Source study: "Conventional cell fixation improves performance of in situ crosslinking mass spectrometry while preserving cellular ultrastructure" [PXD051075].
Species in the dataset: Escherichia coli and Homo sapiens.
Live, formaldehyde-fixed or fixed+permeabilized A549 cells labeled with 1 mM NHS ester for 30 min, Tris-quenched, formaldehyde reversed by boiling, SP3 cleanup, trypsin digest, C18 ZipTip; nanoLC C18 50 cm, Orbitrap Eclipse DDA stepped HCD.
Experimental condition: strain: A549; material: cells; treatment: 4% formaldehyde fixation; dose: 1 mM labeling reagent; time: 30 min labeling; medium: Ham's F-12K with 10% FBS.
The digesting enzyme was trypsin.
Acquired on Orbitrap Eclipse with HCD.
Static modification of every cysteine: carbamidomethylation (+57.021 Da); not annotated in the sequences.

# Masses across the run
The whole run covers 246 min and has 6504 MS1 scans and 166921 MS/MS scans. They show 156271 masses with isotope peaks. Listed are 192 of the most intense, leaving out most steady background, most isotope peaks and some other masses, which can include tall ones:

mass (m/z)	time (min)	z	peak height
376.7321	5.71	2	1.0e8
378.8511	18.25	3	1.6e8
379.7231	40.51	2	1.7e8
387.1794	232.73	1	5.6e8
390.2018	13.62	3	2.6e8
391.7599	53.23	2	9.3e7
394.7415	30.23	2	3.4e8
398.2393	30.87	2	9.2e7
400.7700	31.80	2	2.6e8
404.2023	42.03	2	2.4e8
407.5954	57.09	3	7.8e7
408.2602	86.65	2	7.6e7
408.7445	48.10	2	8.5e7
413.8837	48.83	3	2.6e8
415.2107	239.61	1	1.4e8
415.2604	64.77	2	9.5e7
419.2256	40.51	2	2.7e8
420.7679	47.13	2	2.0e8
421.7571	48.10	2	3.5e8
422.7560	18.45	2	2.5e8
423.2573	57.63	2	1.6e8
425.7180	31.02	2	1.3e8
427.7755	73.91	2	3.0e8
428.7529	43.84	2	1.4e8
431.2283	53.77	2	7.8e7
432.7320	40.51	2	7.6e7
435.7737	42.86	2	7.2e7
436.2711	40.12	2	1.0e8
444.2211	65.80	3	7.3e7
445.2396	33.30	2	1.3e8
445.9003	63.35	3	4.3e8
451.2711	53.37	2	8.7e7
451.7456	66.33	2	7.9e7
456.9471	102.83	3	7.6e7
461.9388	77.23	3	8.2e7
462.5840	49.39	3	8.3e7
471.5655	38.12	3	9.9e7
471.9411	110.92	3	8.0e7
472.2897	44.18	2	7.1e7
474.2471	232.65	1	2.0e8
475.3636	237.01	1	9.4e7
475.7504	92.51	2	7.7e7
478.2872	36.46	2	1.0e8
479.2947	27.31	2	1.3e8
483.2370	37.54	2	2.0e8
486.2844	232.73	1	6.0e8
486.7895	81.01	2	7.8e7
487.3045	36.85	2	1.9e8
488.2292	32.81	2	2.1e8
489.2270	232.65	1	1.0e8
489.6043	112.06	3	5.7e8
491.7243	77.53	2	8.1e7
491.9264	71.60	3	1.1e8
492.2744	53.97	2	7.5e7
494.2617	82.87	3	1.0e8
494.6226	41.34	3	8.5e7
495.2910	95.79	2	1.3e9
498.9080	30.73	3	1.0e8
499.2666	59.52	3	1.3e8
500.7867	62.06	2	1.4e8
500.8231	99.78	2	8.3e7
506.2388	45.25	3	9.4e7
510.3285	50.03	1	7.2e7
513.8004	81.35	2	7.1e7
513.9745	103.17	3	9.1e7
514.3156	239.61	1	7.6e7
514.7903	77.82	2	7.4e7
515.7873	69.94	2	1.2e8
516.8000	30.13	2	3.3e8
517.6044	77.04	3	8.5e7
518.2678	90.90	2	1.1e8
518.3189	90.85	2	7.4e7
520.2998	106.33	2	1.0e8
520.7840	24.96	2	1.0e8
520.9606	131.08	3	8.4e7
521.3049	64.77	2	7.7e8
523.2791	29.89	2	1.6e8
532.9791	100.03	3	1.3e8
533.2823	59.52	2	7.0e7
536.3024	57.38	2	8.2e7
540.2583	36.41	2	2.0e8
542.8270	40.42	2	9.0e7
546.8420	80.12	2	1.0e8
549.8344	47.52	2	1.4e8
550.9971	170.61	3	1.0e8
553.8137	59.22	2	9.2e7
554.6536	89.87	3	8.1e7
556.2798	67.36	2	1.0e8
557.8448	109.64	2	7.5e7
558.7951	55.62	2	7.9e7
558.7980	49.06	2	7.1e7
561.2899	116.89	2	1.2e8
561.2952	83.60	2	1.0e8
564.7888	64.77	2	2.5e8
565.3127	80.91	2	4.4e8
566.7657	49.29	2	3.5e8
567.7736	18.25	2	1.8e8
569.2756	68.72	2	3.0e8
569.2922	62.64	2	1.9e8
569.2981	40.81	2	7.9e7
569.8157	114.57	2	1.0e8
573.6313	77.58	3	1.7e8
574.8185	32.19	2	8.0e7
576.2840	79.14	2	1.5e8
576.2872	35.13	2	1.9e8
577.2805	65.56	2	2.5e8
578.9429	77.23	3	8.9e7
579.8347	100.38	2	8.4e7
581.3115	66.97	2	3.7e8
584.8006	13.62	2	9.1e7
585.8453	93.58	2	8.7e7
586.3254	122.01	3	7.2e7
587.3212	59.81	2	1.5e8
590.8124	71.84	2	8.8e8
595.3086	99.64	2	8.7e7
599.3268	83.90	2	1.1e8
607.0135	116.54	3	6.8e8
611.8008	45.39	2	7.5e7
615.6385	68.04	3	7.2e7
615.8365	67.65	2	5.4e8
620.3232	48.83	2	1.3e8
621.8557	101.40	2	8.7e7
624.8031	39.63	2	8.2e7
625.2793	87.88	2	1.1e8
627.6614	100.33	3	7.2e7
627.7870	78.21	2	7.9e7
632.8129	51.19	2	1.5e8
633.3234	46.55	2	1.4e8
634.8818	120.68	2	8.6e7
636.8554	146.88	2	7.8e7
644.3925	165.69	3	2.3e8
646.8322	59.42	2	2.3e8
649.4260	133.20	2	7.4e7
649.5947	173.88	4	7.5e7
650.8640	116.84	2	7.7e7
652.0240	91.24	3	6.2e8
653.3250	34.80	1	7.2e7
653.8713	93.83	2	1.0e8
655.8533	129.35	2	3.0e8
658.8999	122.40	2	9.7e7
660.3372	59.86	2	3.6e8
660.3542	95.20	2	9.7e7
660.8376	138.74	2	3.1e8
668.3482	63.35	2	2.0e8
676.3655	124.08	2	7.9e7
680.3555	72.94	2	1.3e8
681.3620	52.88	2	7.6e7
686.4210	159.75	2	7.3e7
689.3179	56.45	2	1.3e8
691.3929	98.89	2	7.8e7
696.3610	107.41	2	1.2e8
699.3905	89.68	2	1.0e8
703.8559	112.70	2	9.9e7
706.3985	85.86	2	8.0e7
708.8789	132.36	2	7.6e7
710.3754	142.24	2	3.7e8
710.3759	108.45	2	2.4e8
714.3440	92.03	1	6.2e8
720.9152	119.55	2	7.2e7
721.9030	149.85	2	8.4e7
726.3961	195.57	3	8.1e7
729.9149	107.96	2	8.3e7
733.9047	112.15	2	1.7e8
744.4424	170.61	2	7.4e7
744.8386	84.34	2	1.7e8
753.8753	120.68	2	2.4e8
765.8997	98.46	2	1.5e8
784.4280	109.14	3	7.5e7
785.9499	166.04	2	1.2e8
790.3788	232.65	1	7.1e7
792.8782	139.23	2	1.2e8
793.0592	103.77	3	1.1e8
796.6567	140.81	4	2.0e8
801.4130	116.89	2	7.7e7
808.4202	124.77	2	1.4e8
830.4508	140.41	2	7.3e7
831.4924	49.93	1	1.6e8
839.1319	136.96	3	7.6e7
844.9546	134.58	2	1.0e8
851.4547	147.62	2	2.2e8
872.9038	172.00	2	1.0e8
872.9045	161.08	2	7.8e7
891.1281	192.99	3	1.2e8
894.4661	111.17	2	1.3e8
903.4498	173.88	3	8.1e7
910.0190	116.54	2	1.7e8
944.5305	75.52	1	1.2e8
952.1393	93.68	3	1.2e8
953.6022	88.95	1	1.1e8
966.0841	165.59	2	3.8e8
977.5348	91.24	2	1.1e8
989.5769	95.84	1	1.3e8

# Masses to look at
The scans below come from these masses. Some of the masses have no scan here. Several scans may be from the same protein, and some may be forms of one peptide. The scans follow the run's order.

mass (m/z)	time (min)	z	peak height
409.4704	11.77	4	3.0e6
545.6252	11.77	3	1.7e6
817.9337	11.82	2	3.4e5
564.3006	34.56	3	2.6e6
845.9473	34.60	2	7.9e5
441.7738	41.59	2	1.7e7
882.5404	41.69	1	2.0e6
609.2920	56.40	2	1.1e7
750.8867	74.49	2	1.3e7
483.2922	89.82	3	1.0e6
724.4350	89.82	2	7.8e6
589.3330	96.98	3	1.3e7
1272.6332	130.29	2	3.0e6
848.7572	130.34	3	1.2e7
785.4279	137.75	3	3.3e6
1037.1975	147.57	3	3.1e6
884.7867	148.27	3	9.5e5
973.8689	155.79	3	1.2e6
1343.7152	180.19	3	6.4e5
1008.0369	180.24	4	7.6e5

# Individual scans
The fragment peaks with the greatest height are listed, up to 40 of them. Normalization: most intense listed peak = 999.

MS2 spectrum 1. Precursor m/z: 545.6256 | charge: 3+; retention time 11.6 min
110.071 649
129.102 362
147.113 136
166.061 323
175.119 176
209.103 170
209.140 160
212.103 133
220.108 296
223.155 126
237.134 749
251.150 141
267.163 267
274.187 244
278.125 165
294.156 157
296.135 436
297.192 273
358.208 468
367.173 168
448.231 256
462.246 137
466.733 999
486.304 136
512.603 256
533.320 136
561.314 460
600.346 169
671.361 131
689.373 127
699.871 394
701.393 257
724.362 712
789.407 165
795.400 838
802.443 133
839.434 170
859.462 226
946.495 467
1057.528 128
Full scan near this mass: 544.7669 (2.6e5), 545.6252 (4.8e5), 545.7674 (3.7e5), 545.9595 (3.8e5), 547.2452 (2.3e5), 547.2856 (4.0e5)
Annotation:
110.071: immonium H
129.102: y_1-H2O
147.113: y_1
209.140: a_2
212.103: internal PN
237.134: b_2
294.156: b_3
358.208: y_3
448.231: b_5
486.304: y_4
512.603: y_15 3+
533.320: a_6
561.314: b_6
600.346: y_5
671.361: y_13 2+
689.373: b_7
699.871: y_14 2+
701.393: y_6
802.443: y_7
859.462: y_8
946.495: y_9
1057.528: y_10-NH3
Top hit: VHGPGIQSGTTNKPNK 99%
Source protein: Filamin-A (FLNA, P21333)
Further peaks fit a co-eluting peptide: SAHAGTYEVR, 2+, precursor 545.77. Ions: y_1 175.119, y_2 274.187, b_3 296.135, b_4 367.173, y_6 724.362, y_7 795.400

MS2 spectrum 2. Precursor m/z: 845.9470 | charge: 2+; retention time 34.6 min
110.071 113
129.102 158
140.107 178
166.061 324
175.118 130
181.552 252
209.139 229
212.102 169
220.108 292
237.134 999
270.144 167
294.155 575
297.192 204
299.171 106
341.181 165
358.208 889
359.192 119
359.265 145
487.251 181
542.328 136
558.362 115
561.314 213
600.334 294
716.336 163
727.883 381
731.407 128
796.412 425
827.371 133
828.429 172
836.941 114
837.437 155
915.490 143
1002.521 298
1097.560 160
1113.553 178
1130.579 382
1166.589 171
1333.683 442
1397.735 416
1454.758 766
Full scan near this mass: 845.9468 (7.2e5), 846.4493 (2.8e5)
Relative to scan 1, the neutral mass is about 56.02 Da heavier. Recurring here: scan 1's b_2, b_3, b_6 and y_3. Moved by the same mass, divided by the ion's charge: that scan's y_4 to 542.328, y_8 to 915.490, y_9 to 1002.521, y_14 2+ to 727.883.
Annotation:
110.071: immonium H
129.102: y_1-H2O
209.139: a_2
212.102: internal PN
237.134: b_2
294.155: b_3
299.171: internal NK(prop)
341.181: y_3-NH3
358.208: y_3
542.328: y_4
561.314: b_6
727.883: y_14 2+
796.412: y_15 2+
836.941: prec-H2O 2+
837.437: prec-NH3 2+
915.490: y_8
1002.521: y_9
1113.553: y_10-NH3
1130.579: y_10
1333.683: b_13
1397.735: y_13
1454.758: y_14
Top hit: VHGPGIQSGTTNK(prop)PNK 90%
Source protein: Filamin-A (FLNA, P21333)

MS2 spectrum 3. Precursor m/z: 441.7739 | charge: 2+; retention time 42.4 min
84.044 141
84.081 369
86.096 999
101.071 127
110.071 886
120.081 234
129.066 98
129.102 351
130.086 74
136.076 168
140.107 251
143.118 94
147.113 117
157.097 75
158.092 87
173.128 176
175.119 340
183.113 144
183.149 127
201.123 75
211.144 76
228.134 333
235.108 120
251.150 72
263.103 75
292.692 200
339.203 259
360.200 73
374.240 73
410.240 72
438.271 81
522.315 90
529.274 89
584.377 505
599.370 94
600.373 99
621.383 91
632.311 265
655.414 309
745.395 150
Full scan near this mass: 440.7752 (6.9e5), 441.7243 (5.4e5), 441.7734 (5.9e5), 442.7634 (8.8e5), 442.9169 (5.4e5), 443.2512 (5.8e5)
Annotation:
84.044: immonium Q-NH3
84.081: immonium K-NH3
86.096: immonium L/I
101.071: a_2
129.066: b_2
129.102: y_1-H2O
130.086: y_1-NH3
147.113: y_1
228.134: b_3
292.692: y_5 2+
339.203: internal PLQ
374.240: y_3
410.240: internal APLQ
438.271: internal PLQV
584.377: y_5
655.414: y_6
Top hit: AGVAPLQVK 99%
Source protein: Filamin-A (FLNA, P21333)

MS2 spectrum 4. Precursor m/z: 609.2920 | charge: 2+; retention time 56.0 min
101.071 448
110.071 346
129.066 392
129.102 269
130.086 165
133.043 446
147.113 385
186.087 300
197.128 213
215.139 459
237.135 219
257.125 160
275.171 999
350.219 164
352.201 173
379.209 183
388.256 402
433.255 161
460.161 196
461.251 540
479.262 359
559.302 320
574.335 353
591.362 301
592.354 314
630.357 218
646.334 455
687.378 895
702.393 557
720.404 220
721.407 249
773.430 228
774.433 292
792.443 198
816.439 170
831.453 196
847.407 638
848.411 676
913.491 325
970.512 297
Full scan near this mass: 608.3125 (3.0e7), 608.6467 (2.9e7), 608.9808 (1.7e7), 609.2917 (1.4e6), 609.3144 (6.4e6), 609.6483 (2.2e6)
Annotation:
133.043: a_1
559.302: y_5
646.334: y_6
816.439: y_8
913.491: y_9
970.512: y_10
Top hit: CSGPGLSPGMVR 90%
Source protein: Filamin-A (FLNA, P21333)
Further peaks fit a co-eluting peptide: EIVHIQAGQCGNQIGAK, 3+, precursor 608.31. Ions: y_1 147.113, y_3 275.171, y_4 388.256, b_4 479.262, y_6 630.357, y_7 687.378, b_6 720.404, y_8 847.407

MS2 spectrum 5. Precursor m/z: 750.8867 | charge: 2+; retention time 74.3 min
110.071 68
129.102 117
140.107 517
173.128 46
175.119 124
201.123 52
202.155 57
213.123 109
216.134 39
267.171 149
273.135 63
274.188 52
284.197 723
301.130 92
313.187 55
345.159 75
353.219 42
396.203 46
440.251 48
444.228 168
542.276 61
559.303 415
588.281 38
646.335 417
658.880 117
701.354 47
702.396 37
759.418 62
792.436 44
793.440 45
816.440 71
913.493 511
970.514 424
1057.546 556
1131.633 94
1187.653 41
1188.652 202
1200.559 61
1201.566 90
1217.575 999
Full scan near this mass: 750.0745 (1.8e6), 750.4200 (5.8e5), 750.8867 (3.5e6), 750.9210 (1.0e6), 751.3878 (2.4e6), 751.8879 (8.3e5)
Relative to scan 4, this peptide measures about 283.19 Da heavier. The peaks in common include that scan's y_5, y_6, y_8, y_9 and y_10.
Annotation:
173.128: internal LS-CO
175.119: y_1
201.123: internal LS
267.171: b_2-NH3
274.188: y_2
284.197: b_2
345.159: internal K(prop)C
444.228: b_3
542.276: y_5-NH3
559.303: y_5
588.281: b_5
646.335: y_6
701.354: y_13 2+
759.418: y_7
816.440: y_8
913.493: y_9
970.514: y_10
1057.546: y_11
1200.559: y_12-NH3
1201.566: y_12-NH3 iso1
1217.575: y_12
Top hit: VK(prop)CSGPGLSPGMVR 90%
Source protein: Filamin-A (FLNA, P21333)

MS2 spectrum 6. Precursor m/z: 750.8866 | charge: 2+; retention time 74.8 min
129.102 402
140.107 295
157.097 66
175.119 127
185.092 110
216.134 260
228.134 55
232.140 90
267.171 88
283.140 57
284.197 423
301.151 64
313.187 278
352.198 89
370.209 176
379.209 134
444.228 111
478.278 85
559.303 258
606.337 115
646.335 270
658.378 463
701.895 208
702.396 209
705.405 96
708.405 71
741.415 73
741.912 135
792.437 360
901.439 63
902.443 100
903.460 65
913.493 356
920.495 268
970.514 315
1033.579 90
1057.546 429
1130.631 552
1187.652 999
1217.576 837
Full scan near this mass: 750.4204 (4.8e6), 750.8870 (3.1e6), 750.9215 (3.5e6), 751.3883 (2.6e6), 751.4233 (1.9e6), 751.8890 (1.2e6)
The same precursor as scan 5. The peaks in common include that scan's b_3, y_1, y_5, y_6, y_9, y_10, y_11 and y_12.
Annotation:
175.119: y_1
267.171: b_2-NH3
284.197: b_2
444.228: b_3
559.303: y_5
646.335: y_6
741.415: y_7-H2O
913.493: y_9
970.514: y_10
1057.546: y_11
1217.576: y_12
Top hit: VK(prop)CSGPGLSPGMVR 90%
Source protein: Filamin-A (FLNA, P21333)

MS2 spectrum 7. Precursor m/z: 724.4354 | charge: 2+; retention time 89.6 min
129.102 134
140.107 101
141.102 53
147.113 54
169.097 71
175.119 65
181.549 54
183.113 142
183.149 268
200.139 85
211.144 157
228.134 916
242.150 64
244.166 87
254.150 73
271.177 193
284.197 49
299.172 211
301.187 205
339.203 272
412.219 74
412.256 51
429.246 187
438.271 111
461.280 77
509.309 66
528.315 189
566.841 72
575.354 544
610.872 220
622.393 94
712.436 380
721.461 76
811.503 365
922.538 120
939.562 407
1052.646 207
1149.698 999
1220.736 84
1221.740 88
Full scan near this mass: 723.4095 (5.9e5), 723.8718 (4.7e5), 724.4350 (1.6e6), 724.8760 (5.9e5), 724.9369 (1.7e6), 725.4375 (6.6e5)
Relative to scan 3, this peptide measures about 565.32 Da heavier. Shared peaks include scan 3's b_3 and y_1. Shifted by that mass, divided by the ion's charge: that scan's y_3 to 939.562 (y_8 here), y_5 to 1149.698 (y_10 here), y_5 2+ to 575.354 (y_10 2+ here), y_6 to 1220.736 (y_11 here).
Annotation:
129.102: y_1-H2O
141.102: internal AP-CO
147.113: y_1
169.097: internal AP
183.149: internal PL-CO
200.139: a_3
211.144: internal PL
228.134: b_3
242.150: internal LQ
244.166: y_2
271.177: a_4
284.197: internal VK(prop)
299.172: b_4
301.187: y_3
339.203: internal PLQ
412.219: y_4-NH3
412.256: internal QVK(prop)
429.246: y_4
438.271: internal PLQV
509.309: b_6
528.315: y_5
566.841: y_10-NH3 2+
575.354: y_10 2+
610.872: y_11 2+
622.393: internal PLQVK(prop)
712.436: y_6
721.461: internal PLQVK(prop)V
811.503: y_7
922.538: y_8-NH3
939.562: y_8
1052.646: y_9
1149.698: y_10
1220.736: y_11
1221.740: y_11 iso1
Top hit: AGVAPLQVK(prop)VQGPK 90%
Source protein: Filamin-A (FLNA, P21333)

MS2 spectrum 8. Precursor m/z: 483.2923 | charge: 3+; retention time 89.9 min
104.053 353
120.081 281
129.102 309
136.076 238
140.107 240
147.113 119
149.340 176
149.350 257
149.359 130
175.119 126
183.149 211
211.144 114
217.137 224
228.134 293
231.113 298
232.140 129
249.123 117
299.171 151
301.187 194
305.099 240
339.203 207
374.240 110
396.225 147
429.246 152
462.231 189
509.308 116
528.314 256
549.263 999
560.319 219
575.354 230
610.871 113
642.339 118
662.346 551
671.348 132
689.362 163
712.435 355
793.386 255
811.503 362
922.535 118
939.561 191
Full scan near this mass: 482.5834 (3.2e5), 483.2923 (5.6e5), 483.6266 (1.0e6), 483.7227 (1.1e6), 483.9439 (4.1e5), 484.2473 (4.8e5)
The same neutral mass as scan 7, at another charge and at about the same time. Shared peaks include scan 7's y_3, y_4, y_5, y_6, y_7, y_8, y_10 2+ and y_11 2+.
Annotation:
129.102: y_1-H2O
147.113: y_1
228.134: b_3
299.171: b_4
301.187: y_3
339.203: internal PLQ
396.225: b_5
429.246: y_4
509.308: b_6
528.314: y_5
575.354: y_10 2+
610.871: y_11 2+
712.435: y_6
811.503: y_7
922.535: y_8-NH3
939.561: y_8
Top hit: AGVAPLQVK(prop)VQGPK 90%
Source protein: Filamin-A (FLNA, P21333)

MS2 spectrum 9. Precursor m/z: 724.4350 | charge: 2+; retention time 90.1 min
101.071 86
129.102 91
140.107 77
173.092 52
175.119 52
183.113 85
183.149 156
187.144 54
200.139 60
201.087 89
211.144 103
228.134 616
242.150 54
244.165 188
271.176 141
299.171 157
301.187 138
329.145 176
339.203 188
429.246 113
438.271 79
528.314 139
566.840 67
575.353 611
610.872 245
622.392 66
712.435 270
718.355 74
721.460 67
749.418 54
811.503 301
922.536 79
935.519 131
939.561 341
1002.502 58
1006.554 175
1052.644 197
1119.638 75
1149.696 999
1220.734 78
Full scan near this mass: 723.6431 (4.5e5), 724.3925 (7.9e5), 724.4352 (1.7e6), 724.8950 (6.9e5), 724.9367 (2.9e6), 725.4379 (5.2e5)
Same neutral mass as scan 8, at another charge and at about the same time. The peaks in common include that scan's y_3, y_4, y_5, y_6, y_7, y_8, y_10 2+ and y_11 2+.
Annotation:
101.071: a_2
129.102: y_1-H2O
183.149: internal PL-CO
200.139: a_3
211.144: internal PL
228.134: b_3
242.150: internal LQ
244.165: y_2
271.176: a_4
299.171: b_4
301.187: y_3
339.203: internal PLQ
429.246: y_4
438.271: internal PLQV
528.314: y_5
566.840: y_10-NH3 2+
575.353: y_10 2+
610.872: y_11 2+
622.392: internal PLQVK(prop)
712.435: y_6
721.460: internal PLQVK(prop)V
811.503: y_7
922.536: y_8-NH3
939.561: y_8
1052.644: y_9
1149.696: y_10
1220.734: y_11
Top hit: AGVAPLQVK(prop)VQGPK 90%
Source protein: Filamin-A (FLNA, P21333)

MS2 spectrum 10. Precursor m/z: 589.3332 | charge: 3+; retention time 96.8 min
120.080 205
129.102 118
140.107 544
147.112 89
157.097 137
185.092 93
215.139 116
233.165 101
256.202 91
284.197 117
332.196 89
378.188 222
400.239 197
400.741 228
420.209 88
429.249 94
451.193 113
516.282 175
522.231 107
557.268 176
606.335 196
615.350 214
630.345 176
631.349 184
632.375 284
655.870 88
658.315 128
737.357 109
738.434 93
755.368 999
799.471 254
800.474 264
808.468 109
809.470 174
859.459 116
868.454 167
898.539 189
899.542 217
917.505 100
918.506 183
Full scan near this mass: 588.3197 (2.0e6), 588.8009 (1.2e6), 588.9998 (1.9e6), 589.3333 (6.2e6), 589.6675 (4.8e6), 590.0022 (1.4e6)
Annotation:
120.080: immonium F
129.102: y_1-H2O
147.112: y_1
157.097: a_2
185.092: b_2
256.202: internal K(prop)V-CO
284.197: internal K(prop)V
332.196: internal FK(prop)
378.188: y_7 2+
400.239: b_6 2+
420.209: y_4
429.249: internal PFK(prop)
451.193: internal PTHD
516.282: b_4
522.231: internal PTHDA
557.268: y_5
615.350: b_5
658.315: y_6
737.357: y_7-H2O
755.368: y_7
799.471: b_6
868.454: y_8
898.539: b_7
899.542: b_7 iso1
Top hit: SPFK(prop)VK(prop)VLPTHDASK 35%
Source protein: Filamin-A (FLNA, P21333), if the peptide is right

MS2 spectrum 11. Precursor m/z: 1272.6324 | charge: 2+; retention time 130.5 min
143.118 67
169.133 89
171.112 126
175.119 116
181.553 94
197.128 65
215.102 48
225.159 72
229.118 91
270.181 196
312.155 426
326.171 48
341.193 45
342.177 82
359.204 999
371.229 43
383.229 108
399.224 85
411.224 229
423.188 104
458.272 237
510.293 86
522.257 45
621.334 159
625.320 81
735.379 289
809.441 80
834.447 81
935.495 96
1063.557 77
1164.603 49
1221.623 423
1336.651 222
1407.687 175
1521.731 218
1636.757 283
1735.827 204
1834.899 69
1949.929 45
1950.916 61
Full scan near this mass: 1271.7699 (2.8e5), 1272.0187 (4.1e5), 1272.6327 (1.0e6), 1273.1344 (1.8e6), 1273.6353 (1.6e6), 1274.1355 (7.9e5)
Annotation:
143.118: a_2
169.133: internal PV-CO
171.112: b_2
175.119: y_1
197.128: internal PV
215.102: internal VD
229.118: internal VE
270.181: b_3
312.155: internal PVD
326.171: internal VEP
341.193: y_3-H2O
342.177: y_3-NH3
359.204: y_3
371.229: a_4
399.224: b_4
411.224: internal PVDV
458.272: y_4
510.293: internal PVDVV
621.334: y_5
625.320: internal PVDVVD
735.379: y_6
809.441: b_8
834.447: y_7
935.495: y_8
1063.557: y_9
1164.603: y_10
1221.623: y_11
1336.651: y_12
1407.687: y_13
1521.731: y_14
1636.757: y_15
1735.827: y_16
1834.899: y_17
1949.929: y_18
Top hit: GLVEPVDVVDNADGTQTVNYVPSR 99%
Source protein: Filamin-A (FLNA, P21333)

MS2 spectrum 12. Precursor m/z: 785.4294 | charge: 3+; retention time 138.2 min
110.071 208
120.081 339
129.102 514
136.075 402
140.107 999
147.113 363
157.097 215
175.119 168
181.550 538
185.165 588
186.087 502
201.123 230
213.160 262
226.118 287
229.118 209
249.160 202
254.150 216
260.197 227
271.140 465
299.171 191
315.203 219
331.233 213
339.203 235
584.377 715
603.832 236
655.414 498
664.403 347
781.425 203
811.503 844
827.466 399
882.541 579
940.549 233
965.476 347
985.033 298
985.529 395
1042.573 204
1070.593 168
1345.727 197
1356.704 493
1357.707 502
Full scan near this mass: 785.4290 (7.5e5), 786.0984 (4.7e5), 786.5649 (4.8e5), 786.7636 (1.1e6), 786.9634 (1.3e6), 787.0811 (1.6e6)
Annotation:
120.081: immonium F
129.102: y_1-H2O
147.113: y_1
186.087: b_2
299.171: b_3
339.203: internal LPQ
584.377: y_5
655.414: y_6
811.503: y_8
882.541: y_9
Top hit: ANLPQSFQVDTSK(prop)AGVAPLQVK 35%
Source protein: Filamin-A (FLNA, P21333), if the peptide is right

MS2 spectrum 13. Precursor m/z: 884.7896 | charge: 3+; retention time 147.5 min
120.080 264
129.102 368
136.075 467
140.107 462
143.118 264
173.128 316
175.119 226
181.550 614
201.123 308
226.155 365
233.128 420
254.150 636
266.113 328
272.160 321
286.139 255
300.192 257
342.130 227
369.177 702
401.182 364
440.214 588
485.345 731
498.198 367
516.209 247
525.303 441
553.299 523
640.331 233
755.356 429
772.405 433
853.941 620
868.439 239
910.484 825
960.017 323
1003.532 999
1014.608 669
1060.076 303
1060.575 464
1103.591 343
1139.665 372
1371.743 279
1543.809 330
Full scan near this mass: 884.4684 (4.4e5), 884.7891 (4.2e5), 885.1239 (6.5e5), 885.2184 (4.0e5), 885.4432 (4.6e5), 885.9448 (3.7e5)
Annotation:
120.080: immonium F
129.102: y_1-H2O
136.075: immonium Y
266.113: b_3-H2O
300.192: internal ISV
516.209: b_5-H2O
772.405: y_13 2+
853.941: y_14 2+
910.484: y_15 2+
960.017: y_16 2+
1003.532: y_17 2+
1014.608: y_8
1060.076: y_18 2+
1060.575: y_18 2+ iso1
1103.591: y_19 2+
1543.809: y_13
Top hit: EGPYSISVLYGDEEVPRSPFK(prop)VK 35%
Source protein: Filamin-A (FLNA, P21333), if the peptide is right

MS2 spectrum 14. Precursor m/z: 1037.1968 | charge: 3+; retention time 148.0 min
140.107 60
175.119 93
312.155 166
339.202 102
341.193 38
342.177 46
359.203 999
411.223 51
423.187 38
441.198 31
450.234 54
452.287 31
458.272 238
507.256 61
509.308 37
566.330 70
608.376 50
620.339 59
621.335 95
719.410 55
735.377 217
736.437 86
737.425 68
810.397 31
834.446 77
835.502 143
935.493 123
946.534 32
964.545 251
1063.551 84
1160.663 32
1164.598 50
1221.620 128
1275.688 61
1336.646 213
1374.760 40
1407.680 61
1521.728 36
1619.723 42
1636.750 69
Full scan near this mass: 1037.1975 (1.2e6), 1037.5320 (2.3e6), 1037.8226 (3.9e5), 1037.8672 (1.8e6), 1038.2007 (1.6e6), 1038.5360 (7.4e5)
Relative to scan 11, the neutral mass is about 565.32 Da heavier. The peaks in common include that scan's y_8, y_9, y_10, y_11, y_12, y_13, y_14 and y_15. Shifted by that mass: scan 11's b_2 to 736.437 (b_7 here), b_3 to 835.502 (b_8 here), b_4 to 964.545 (b_9 here), b_8 to 1374.760 (b_13 here).
Annotation:
175.119: y_1
312.155: internal PVD
339.202: internal GPK(prop)
341.193: y_3-H2O
342.177: y_3-NH3
359.203: y_3
411.223: internal PVDV
441.198: internal EPVD
452.287: internal PK(prop)GL
458.272: y_4
566.330: b_5
621.335: y_5
719.410: b_7-NH3
735.377: y_6
736.437: b_7
737.425: b_14 2+
834.446: y_7
835.502: b_8
935.493: y_8
946.534: b_9-H2O
964.545: b_9
1063.551: y_9
1160.663: b_11
1164.598: y_10
1221.620: y_11
1275.688: b_12
1336.646: y_12
1374.760: b_13
1407.680: y_13
1521.728: y_14
1619.723: y_15-NH3
1636.750: y_15
Top hit: VQGPK(prop)GLVEPVDVVDNADGTQTVNYVPSR 90%
Source protein: Filamin-A (FLNA, P21333)

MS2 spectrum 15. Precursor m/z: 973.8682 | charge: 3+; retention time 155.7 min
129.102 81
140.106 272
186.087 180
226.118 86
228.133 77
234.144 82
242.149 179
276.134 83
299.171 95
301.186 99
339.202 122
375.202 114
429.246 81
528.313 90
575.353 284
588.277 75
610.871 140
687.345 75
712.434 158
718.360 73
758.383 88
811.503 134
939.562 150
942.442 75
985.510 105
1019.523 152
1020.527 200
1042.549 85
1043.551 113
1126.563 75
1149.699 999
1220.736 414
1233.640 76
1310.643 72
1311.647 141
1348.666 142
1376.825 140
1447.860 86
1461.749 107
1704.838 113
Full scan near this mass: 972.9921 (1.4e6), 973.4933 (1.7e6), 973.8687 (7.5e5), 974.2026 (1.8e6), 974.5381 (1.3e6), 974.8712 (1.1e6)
Relative to scan 7, this peptide measures about 1471.73 Da heavier. Shared peaks include scan 7's y_5, y_6, y_7, y_8, y_10, y_10 2+, y_11 and y_11 2+.
Annotation:
129.102: y_1-H2O
186.087: b_2
226.118: internal PQ
228.133: internal NL
242.149: internal LQ
276.134: internal FQ
299.171: b_3
301.186: y_3
339.202: internal LPQ
375.202: internal FQV
429.246: y_4
528.313: y_5
575.353: y_10 2+
588.277: internal PQSFQ
610.871: y_11 2+
687.345: internal PQSFQV
712.434: y_6
758.383: b_7
811.503: y_7
939.562: y_8
985.510: b_9
1149.699: y_10
1220.736: y_11
1376.825: y_13
1447.860: y_14
Top hit: ANLPQSFQVDTSK(prop)AGVAPLQVK(prop)VQGPK 90%
Source protein: Filamin-A (FLNA, P21333)

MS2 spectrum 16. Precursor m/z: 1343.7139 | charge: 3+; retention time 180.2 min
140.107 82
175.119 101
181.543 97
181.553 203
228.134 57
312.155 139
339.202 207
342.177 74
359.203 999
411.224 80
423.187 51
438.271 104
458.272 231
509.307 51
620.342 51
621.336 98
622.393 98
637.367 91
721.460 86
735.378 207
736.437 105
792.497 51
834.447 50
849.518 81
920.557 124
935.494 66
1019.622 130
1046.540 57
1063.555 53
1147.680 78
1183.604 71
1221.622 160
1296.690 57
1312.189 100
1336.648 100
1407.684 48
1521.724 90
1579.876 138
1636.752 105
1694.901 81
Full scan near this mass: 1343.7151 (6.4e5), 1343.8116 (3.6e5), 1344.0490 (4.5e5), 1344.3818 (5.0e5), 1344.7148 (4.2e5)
Compared with scan 14, this peptide measures about 919.55 Da heavier. Recurring here: scan 14's y_7, y_8, y_9, y_11, y_12, y_13, y_14 and y_15.
Annotation:
175.119: y_1
228.134: b_3
312.155: internal PVD
339.202: internal PLQ
342.177: y_3-NH3
359.203: y_3
411.224: internal PVDV
438.271: internal PLQV
458.272: y_4
509.307: b_6
620.342: b_7-NH3
621.336: y_5
622.393: internal PLQVK(prop)
637.367: b_7
721.460: internal PLQVK(prop)V
735.378: y_6
736.437: b_8
834.447: y_7
920.557: b_9
935.494: y_8
1019.622: b_10
1063.555: y_9
1147.680: b_11
1221.622: y_11
1336.648: y_12
1407.684: y_13
1521.724: y_14
1636.752: y_15
Top hit: AGVAPLQVK(prop)VQGPK(prop)GLVEPVDVVDNADGTQTVNYVPSR 90%
Source protein: Filamin-A (FLNA, P21333)

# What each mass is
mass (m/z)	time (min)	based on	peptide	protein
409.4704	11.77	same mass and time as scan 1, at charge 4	VHGPGIQSGTTNKPNK	FLNA
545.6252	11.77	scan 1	VHGPGIQSGTTNKPNK	FLNA
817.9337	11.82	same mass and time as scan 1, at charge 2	VHGPGIQSGTTNKPNK	FLNA
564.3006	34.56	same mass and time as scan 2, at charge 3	VHGPGIQSGTTNK(prop)PNK	FLNA
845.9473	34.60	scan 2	VHGPGIQSGTTNK(prop)PNK	FLNA
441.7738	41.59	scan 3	AGVAPLQVK	FLNA
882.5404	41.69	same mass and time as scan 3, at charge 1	AGVAPLQVK	FLNA
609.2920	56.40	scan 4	CSGPGLSPGMVR	FLNA
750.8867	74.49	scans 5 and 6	VK(prop)CSGPGLSPGMVR	FLNA
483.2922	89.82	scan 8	AGVAPLQVK(prop)VQGPK	FLNA
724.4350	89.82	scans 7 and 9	AGVAPLQVK(prop)VQGPK	FLNA
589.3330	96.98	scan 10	SPFK(prop)VK(prop)VLPTHDASK (only a guess)	FLNA, if the peptide is right
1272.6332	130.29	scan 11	GLVEPVDVVDNADGTQTVNYVPSR	FLNA
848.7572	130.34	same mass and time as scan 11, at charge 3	GLVEPVDVVDNADGTQTVNYVPSR	FLNA
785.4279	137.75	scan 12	ANLPQSFQVDTSK(prop)AGVAPLQVK (only a guess)	FLNA, if the peptide is right
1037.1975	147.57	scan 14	VQGPK(prop)GLVEPVDVVDNADGTQTVNYVPSR	FLNA
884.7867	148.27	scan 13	EGPYSISVLYGDEEVPRSPFK(prop)VK (only a guess)	FLNA, if the peptide is right
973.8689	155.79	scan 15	ANLPQSFQVDTSK(prop)AGVAPLQVK(prop)VQGPK	FLNA
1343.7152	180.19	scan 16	AGVAPLQVK(prop)VQGPK(prop)GLVEPVDVVDNADGTQTVNYVPSR	FLNA
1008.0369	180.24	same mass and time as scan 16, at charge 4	AGVAPLQVK(prop)VQGPK(prop)GLVEPVDVVDNADGTQTVNYVPSR	FLNA

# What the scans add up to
- Scans 1, 2, 3, 4, 5, 6, 7, 8, 9, 11, 14, 15 and 16: 9 peptides of Filamin-A (FLNA, P21333). These scans cover residues 1360-1375 and 1451-1515 of its 2647 residues. Scans 10, 12 and 13 may belong here too.